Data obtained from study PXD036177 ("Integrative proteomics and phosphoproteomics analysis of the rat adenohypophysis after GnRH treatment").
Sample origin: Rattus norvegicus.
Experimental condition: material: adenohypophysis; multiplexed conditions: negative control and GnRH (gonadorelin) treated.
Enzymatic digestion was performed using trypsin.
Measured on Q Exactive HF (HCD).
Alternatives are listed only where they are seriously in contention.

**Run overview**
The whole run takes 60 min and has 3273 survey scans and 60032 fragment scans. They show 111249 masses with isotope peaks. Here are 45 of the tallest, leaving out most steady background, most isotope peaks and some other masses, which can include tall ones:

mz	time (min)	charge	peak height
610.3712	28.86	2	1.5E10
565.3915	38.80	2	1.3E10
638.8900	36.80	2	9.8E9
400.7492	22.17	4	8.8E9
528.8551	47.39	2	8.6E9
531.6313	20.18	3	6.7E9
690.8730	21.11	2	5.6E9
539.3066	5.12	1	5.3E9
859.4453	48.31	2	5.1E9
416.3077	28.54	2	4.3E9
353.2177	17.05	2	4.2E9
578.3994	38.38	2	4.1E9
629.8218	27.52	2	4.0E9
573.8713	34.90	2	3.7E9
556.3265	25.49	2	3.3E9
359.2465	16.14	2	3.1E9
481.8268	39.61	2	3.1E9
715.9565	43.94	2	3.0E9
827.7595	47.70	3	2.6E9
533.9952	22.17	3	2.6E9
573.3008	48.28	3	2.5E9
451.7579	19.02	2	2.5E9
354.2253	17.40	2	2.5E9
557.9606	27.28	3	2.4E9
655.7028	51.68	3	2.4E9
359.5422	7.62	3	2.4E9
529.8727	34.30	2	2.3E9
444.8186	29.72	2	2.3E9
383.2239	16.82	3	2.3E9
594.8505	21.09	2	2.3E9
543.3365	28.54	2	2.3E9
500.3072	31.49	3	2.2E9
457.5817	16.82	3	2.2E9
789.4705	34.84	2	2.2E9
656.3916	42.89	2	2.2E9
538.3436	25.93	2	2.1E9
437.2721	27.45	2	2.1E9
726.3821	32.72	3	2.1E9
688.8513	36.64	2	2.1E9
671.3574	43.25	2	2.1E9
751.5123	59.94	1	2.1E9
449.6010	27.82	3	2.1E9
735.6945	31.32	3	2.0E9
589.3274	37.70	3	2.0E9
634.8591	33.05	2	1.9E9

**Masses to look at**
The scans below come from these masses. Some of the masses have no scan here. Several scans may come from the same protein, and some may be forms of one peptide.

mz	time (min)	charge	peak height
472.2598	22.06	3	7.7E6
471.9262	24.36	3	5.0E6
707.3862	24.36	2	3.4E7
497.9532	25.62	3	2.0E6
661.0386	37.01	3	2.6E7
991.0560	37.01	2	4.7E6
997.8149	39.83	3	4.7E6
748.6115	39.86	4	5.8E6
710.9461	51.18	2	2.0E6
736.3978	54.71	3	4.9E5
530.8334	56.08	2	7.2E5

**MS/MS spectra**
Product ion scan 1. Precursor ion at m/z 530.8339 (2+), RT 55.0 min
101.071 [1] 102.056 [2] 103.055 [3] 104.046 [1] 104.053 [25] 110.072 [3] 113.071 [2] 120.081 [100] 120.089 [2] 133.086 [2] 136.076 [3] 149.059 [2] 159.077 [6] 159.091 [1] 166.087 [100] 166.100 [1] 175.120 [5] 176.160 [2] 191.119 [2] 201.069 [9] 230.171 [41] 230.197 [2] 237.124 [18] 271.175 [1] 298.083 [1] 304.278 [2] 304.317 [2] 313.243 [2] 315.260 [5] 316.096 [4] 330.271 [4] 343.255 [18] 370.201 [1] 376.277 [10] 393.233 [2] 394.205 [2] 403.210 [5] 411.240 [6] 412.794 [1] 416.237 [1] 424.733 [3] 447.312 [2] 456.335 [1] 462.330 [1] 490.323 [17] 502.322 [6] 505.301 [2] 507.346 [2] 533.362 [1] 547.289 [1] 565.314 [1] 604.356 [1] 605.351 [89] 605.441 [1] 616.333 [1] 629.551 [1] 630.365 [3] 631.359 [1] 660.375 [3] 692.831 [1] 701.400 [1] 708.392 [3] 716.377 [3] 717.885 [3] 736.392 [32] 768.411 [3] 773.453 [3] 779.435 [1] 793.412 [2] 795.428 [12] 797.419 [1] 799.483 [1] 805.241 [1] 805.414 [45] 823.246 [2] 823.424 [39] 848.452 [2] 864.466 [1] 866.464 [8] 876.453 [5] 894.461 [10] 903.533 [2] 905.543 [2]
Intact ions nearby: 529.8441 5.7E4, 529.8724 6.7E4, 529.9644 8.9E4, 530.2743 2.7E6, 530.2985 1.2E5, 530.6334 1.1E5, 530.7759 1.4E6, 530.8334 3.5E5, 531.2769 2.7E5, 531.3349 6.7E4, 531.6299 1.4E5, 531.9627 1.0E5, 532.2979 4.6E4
Marked peaks: none
Rank 1: unidentified

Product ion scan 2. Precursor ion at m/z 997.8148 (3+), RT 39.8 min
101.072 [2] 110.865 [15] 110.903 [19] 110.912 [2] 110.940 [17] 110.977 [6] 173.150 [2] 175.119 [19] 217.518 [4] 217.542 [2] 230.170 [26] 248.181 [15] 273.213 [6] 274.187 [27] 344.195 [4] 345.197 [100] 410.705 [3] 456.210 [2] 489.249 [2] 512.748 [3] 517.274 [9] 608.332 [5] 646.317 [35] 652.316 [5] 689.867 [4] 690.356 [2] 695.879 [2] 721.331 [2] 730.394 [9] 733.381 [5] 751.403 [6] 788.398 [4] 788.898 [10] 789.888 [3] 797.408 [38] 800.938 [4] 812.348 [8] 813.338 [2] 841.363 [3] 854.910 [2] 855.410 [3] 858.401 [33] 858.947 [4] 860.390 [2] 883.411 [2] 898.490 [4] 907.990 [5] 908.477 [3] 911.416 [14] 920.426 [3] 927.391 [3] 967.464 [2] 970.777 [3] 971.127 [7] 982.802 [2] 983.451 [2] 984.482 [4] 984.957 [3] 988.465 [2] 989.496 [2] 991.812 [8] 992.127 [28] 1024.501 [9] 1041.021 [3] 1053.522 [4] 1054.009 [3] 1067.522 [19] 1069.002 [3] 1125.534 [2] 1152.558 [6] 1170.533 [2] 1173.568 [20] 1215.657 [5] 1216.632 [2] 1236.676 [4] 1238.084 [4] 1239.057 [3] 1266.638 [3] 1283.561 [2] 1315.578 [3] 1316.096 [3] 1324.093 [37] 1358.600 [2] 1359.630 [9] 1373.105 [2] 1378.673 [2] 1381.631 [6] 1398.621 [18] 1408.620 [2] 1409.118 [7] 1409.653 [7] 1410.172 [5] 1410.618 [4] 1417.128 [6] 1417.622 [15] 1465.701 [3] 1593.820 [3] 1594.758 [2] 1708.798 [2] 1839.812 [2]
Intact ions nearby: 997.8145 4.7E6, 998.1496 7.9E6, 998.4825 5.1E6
Marked peaks: 175.119 y(1) | 274.187 y(2) | 517.274 y(4) | 646.317 y(5) | 858.401 y(7) | 1215.657 y(8) | 608.332 y(8)++ | 689.867 y(9)++ | 733.381 y(10)++ | 1593.820 y(11) | 797.408 y(11)++ | 984.482 y(14)++ | 1041.021 y(15)++ | 345.197 b(1) | 489.249 b(3) | 652.316 b(4) | 812.348 b(5) | 911.416 b(6) | 1024.501 b(7) | 1152.558 b(8) | 1398.621 b(10) | 1067.522 b(14)++ | 1173.568 b(16)++ | 1238.084 b(17)++ | 1359.630 b(19)++ | 841.363 y(7)-NH3 | 788.398 y(11)-H2O++ | 788.898 y(11)-NH3++ | 991.812 parent-H2O+++ | 101.072 immonium Q | 230.170 cleaved tag
Rank 1: (tmt)-N(deam)GSYC(cam)VLQMDQSYK(tmt)PDENEVR
How sure: near certain

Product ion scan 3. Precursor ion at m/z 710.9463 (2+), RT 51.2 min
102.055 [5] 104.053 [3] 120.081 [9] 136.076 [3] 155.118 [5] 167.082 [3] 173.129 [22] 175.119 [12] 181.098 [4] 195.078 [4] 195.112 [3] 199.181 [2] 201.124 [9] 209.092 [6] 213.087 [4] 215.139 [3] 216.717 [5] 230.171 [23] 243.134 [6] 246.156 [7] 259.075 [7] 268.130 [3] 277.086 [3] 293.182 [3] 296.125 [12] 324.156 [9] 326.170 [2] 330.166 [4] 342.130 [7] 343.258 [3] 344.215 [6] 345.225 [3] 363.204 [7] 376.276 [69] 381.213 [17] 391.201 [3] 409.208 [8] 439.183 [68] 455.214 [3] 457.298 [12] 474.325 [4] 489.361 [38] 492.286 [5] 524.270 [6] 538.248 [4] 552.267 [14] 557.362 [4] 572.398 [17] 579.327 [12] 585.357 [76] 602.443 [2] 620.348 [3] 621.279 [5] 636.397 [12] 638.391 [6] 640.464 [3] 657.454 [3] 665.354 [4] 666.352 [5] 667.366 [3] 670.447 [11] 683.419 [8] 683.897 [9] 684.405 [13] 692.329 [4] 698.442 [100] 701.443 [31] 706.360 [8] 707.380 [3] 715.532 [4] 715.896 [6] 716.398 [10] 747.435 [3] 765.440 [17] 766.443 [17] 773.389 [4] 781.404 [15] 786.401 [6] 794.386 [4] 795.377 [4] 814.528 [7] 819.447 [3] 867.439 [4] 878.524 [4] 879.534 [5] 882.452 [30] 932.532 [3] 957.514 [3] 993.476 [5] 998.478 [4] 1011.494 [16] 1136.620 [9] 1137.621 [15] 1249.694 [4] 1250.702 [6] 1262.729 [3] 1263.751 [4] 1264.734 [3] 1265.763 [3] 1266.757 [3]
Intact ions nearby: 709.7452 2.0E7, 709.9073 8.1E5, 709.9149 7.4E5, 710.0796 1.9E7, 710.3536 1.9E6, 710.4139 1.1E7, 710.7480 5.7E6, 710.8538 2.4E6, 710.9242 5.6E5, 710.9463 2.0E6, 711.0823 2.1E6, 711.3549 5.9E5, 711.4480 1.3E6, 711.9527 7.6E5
Marked peaks: 376.276 y(1) | 489.361 y(2) | 602.443 y(3) | 715.532 y(4) | 706.360 b(4) | 819.447 b(5) | 932.532 b(6) | 120.081 immonium F | 230.171 cleaved tag
Rank 1: (tmt)-DFVDLIIK(tmt)
How sure: very likely
Another precursor seems to contribute: (tmt)-NLQIPPEDLIEM(ox)LK(tmt) (3+), giving 457.298 b(2) | 585.357 b(3) | 636.397 y(3) | 698.442 b(4) | 765.440 y(4) | 878.524 y(5) | 1136.620 b(8) | 1249.694 b(9)

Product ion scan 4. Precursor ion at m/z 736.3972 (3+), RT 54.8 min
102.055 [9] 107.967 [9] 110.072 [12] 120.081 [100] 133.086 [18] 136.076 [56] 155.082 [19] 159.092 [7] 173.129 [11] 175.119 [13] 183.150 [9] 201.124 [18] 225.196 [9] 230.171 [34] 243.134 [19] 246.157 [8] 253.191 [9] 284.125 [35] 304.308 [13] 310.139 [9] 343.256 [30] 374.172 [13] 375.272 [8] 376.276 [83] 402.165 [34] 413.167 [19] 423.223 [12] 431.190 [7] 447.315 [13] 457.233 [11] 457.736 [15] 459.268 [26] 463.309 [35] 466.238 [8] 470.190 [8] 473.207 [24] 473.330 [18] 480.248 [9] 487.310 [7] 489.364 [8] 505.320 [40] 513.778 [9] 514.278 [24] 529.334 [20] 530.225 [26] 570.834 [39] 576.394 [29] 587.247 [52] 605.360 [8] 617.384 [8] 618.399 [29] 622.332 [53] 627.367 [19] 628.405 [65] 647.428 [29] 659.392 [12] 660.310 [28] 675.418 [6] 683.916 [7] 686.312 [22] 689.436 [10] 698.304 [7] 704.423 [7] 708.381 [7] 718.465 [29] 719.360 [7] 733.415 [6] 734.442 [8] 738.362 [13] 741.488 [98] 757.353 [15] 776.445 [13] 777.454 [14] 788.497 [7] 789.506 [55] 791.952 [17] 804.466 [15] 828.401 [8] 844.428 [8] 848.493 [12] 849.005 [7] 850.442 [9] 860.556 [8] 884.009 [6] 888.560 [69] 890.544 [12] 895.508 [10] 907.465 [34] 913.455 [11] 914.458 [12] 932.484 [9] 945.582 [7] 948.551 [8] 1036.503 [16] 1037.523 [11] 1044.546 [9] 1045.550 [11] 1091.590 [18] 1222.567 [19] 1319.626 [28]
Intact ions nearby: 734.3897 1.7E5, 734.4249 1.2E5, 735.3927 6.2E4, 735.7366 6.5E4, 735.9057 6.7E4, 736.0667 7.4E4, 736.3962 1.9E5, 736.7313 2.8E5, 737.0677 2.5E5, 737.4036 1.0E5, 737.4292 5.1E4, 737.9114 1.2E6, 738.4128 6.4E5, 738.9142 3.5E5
Marked peaks: 175.119 y(1) | 246.157 y(2) | 459.268 y(5) | 622.332 y(6) | 850.442 y(8) | 907.465 y(9) | 1036.503 y(10) | 1222.567 y(12) | 1319.626 y(13) | 660.310 y(13)++ | 343.256 b(1) | 529.334 b(2) | 628.405 b(3) | 741.488 b(4) | 888.560 b(5) | 860.556 a(5) | 284.125 internal-PGE | 413.167 internal-PGEE | 431.190 internal-FPGE | 470.190 internal-PGEEG | 102.055 immonium E | 120.081 immonium F | 136.076 immonium Y | 159.092 immonium W | 230.171 cleaved tag
Rank 1: (tmt)-LWVIFPGEEGLDYGGVAR
How sure: near certain

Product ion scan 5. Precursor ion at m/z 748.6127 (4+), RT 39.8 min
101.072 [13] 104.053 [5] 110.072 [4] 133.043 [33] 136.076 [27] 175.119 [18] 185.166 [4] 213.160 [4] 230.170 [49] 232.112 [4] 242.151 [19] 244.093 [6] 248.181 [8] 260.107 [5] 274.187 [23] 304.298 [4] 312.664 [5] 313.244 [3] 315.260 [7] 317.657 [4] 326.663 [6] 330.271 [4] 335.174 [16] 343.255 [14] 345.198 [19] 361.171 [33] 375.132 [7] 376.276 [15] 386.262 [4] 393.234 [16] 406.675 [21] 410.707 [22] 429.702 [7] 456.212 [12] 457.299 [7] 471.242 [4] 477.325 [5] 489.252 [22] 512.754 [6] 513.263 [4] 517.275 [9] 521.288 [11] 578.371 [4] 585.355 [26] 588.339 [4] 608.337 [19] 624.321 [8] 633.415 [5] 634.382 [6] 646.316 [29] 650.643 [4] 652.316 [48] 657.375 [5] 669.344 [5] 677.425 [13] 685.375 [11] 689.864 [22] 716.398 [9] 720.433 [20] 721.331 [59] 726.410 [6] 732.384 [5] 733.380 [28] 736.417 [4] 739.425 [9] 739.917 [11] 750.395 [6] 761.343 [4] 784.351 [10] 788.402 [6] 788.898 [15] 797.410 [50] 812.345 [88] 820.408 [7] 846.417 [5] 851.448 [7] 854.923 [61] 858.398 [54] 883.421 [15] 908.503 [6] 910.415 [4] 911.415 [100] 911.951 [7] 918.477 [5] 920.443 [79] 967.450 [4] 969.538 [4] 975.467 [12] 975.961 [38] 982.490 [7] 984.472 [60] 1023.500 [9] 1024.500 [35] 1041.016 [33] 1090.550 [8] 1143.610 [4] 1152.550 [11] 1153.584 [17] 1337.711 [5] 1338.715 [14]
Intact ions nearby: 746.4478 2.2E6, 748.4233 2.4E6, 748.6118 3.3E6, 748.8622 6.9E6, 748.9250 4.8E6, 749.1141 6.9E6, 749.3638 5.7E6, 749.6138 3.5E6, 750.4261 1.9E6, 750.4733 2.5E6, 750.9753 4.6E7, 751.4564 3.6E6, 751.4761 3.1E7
Same neutral mass as scan 2, in a different charge state and at about the same time. The peaks in common include that scan's y(5), y(7), y(8)++, y(9)++, y(10)++, y(11)++, y(14)++ and y(15)++.
Marked peaks: 175.119 y(1) | 274.187 y(2) | 517.275 y(4) | 646.316 y(5) | 761.343 y(6) | 858.398 y(7) | 429.702 y(7)++ | 608.337 y(8)++ | 689.864 y(9)++ | 733.380 y(10)++ | 797.410 y(11)++ | 854.923 y(12)++ | 920.443 y(13)++ | 984.472 y(14)++ | 1041.016 y(15)++ | 1090.550 y(16)++ | 345.198 b(1) | 489.252 b(3) | 652.316 b(4) | 812.345 b(5) | 911.415 b(6) | 1024.500 b(7) | 1152.550 b(8) | 788.402 y(11)-H2O++ | 788.898 y(11)-NH3++ | 846.417 y(12)-NH3++ | 975.467 y(14)-H2O++ | 975.961 y(14)-NH3++ | 471.242 b(3)-H2O | 624.321 a(4) | 784.351 a(5) | 883.421 a(6) | 185.166 internal-VL-CO | 213.160 internal-VL | 232.112 internal-C(cam)V-CO | 242.151 internal-LQ | 244.093 internal-DQ | 260.107 internal-C(cam)V | 375.132 internal-QMD | 736.417 internal-QSYK(tmt) | 101.072 immonium Q | 104.053 immonium M | 133.043 immonium C(cam) | 136.076 immonium Y | 230.170 cleaved tag
Rank 1: (tmt)-N(deam)GSYC(cam)VLQMDQSYK(tmt)PDENEVR
How sure: near certain

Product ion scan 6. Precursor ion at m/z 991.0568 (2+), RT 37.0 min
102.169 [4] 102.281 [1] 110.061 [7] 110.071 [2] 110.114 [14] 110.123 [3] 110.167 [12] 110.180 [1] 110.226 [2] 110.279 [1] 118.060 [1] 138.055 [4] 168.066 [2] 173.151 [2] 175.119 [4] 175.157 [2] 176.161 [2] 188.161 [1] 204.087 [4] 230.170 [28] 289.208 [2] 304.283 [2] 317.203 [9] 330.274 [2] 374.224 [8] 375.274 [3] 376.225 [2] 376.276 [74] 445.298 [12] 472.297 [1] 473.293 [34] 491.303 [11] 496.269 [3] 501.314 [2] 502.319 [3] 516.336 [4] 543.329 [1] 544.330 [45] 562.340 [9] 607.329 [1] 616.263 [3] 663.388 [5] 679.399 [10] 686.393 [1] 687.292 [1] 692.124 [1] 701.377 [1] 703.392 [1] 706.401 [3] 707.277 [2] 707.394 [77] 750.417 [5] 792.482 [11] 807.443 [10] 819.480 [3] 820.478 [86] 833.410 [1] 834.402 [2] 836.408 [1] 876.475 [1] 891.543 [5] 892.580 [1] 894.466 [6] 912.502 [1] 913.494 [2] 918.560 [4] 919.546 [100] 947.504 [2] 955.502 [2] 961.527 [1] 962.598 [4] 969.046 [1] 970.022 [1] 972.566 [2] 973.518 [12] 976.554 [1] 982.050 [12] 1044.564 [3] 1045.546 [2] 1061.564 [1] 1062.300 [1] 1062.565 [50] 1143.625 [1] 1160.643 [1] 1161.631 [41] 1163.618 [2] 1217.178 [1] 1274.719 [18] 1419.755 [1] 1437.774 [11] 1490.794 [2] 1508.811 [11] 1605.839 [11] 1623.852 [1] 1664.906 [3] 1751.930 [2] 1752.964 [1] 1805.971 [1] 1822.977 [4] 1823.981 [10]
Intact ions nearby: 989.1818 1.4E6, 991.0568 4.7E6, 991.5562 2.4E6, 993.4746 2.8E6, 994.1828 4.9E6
Marked peaks: 376.276 y(1) | 491.303 y(2) | 562.340 y(3) | 663.388 y(4) | 750.417 y(5) | 807.443 y(6) | 894.466 y(7) | 496.269 y(8)++ | 1062.565 y(9) | 1161.631 y(10) | 1274.719 y(11) | 1437.774 y(12) | 1508.811 y(13) | 1664.906 y(15) | 317.203 b(1) | 374.224 b(2) | 473.293 b(3) | 544.330 b(4) | 707.394 b(5) | 820.478 b(6) | 919.546 b(7) | 1490.794 b(14) | 1605.839 b(15) | 973.518 y(8)-H2O | 1045.546 y(9)-NH3 | 1143.625 y(10)-H2O | 972.566 b(8)-H2O | 289.208 a(1) | 445.298 a(3) | 516.336 a(4) | 679.399 a(5) | 792.482 a(6) | 982.050 parent-H2O++ | 376.225 internal-YIV | 230.170 cleaved tag
Rank 1: (tmt)-SGVAYIVAPSGSTADK(tmt)
How sure: near certain

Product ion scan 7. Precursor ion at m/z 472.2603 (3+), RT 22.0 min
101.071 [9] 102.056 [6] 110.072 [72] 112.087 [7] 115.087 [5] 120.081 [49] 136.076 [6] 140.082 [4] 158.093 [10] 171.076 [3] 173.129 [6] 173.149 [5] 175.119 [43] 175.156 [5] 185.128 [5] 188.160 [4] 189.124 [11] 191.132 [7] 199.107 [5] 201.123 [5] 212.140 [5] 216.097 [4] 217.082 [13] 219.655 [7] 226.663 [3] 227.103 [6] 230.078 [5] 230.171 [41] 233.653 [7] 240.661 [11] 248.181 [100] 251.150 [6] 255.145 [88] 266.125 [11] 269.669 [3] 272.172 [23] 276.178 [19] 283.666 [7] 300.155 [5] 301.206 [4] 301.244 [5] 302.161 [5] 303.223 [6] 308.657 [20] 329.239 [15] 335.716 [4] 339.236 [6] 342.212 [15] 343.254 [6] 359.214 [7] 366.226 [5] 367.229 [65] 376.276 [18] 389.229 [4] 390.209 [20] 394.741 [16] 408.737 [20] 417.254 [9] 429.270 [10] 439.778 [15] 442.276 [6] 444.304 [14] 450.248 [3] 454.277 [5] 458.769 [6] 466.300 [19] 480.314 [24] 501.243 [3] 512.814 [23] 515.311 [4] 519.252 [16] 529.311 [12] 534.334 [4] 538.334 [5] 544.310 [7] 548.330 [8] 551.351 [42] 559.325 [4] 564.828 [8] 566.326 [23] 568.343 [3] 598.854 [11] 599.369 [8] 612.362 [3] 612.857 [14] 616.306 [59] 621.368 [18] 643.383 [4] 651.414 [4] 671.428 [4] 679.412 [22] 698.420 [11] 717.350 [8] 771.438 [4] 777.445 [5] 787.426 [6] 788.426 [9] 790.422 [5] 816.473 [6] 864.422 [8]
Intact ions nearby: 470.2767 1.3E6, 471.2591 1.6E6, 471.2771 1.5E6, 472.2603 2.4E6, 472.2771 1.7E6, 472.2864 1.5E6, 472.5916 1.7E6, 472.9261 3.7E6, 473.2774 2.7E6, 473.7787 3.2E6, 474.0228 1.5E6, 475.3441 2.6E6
Marked peaks: 175.119 y(1) | 390.209 y(3) | 519.252 y(4) | 616.306 y(5) | 308.657 y(5)++ | 717.350 y(6) | 864.422 y(7) | 367.229 b(1) | 480.314 b(2) | 240.661 b(2)++ | 551.351 b(3) | 276.178 b(3)++ | 698.420 b(4) | 158.093 y(1)-NH3 | 501.243 y(4)-H2O | 339.236 a(1) | 101.071 immonium Q | 102.056 immonium E | 110.072 immonium H | 112.087 immonium R-NH3 | 120.081 immonium F | 230.171 cleaved tag
Rank 1: (tmt)-HIAFTPESQR
How sure: near certain

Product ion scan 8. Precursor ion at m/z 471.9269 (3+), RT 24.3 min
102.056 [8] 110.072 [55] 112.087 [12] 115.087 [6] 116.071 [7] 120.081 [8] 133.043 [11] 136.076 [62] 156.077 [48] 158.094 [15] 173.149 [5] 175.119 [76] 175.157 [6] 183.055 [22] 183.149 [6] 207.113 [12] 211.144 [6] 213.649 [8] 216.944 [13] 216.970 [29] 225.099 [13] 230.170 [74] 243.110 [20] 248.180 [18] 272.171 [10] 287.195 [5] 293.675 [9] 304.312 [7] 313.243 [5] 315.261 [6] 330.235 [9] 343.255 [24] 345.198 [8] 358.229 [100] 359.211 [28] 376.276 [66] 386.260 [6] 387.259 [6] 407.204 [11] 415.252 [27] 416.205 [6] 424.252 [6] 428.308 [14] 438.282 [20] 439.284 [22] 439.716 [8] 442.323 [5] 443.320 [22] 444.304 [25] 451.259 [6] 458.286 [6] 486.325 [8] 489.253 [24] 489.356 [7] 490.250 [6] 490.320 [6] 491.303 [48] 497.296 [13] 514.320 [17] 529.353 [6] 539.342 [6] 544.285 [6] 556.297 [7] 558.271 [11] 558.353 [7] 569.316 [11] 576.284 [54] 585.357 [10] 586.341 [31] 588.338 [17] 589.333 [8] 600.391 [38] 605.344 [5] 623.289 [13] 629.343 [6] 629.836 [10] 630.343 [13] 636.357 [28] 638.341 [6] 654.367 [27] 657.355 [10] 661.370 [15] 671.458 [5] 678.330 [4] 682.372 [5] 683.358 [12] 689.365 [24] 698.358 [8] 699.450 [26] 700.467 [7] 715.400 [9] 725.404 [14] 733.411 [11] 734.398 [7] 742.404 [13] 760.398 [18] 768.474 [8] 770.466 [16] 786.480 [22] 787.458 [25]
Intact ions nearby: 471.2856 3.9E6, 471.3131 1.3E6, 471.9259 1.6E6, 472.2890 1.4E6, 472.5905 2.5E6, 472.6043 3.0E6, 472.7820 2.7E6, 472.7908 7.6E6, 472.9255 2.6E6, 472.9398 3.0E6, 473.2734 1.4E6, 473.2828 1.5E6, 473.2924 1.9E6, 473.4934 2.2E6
Marked peaks: 376.276 y(1) | 491.303 y(2) | 654.367 y(3) | 725.404 y(4) | 287.195 b(1) | 489.253 b(3) | 576.284 b(4) | 689.365 b(5) | 760.398 b(6) | 636.357 y(3)-H2O | 558.271 b(4)-H2O | 661.370 a(5) | 136.076 immonium Y | 230.170 cleaved tag
Rank 1: (tmt)-GSDSIAYDK(tmt)
How sure: near certain

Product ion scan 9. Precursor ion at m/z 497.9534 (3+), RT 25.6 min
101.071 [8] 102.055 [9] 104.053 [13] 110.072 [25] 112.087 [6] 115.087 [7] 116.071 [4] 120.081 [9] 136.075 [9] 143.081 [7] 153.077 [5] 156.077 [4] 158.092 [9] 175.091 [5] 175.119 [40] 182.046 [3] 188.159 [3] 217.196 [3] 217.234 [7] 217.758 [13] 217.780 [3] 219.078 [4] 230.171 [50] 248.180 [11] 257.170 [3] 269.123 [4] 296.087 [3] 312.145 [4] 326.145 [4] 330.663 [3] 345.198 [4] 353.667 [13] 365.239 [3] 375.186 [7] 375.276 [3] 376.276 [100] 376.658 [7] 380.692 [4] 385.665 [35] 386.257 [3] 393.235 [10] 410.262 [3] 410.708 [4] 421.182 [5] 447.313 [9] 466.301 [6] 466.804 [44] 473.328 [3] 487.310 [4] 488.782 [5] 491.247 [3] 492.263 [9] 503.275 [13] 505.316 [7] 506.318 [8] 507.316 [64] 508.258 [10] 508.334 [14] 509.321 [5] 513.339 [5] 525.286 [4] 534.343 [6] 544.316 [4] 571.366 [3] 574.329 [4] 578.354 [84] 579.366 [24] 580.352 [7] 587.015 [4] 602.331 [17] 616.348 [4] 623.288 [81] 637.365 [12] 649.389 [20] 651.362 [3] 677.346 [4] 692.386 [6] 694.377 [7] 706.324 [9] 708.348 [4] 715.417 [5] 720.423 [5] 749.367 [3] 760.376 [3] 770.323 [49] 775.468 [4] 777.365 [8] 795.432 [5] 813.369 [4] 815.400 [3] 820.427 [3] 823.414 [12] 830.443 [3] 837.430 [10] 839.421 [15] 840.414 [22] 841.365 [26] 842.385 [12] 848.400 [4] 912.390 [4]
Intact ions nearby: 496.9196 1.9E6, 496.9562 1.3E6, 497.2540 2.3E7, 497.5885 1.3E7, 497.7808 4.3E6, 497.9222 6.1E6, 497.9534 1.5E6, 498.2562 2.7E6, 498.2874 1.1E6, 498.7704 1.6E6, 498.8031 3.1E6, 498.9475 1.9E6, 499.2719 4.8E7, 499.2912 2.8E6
Marked peaks: 376.276 y(1) | 447.313 y(2) | 534.343 y(3) | 574.329 y(9)++ | 345.198 b(1) | 602.331 b(4) | 715.417 b(5) | 830.443 b(6) | 101.071 immonium Q | 230.171 cleaved tag
Rank 1: (tmt)-DSAVLDQSAK(tmt)
How sure: very likely
Another precursor seems to contribute: (tmt)-YDDM(ox)AAAMK(tmt) (3+), giving 507.316 y(2) | 508.258 b(2) | 578.354 y(3) | 623.288 b(3) | 649.389 y(4) | 720.423 y(5) | 770.323 b(4) | 841.365 b(5) | 912.390 b(6)

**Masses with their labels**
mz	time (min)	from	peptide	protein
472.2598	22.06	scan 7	(tmt)-HIAFTPESQR	Ppp6r3
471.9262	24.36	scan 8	(tmt)-GSDSIAYDK(tmt)	Add1
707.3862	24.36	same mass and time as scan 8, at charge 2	(tmt)-GSDSIAYDK(tmt)	Add1
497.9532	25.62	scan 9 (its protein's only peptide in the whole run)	(tmt)-DSAVLDQSAK(tmt)	Rab11fip5 (rests on one peptide)
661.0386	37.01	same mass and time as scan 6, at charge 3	(tmt)-SGVAYIVAPSGSTADK(tmt)	Atic
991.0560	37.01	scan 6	(tmt)-SGVAYIVAPSGSTADK(tmt)	Atic
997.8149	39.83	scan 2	(tmt)-N(deam)GSYC(cam)VLQMDQSYK(tmt)PDENEVR	Atic
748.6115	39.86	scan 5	(tmt)-N(deam)GSYC(cam)VLQMDQSYK(tmt)PDENEVR	Atic
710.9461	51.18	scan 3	(tmt)-DFVDLIIK(tmt)	Ppp6r3
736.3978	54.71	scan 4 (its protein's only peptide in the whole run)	(tmt)-LWVIFPGEEGLDYGGVAR	Itch (rests on one peptide)
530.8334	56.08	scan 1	unknown	-

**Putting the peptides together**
- Scans 2, 5 and 6: 2 peptides of Bifunctional purine biosynthesis protein ATIC (Atic, O35567). These scans cover residues 359-379 and 554-569 of its 592 residues.
- Scans 3 and 7: 2 peptides of Protein phosphatase 6, regulatory subunit 3 (Ppp6r3, A0ABK0LZ23). These scans cover residues 148-155 and 627-636 of its 879 residues.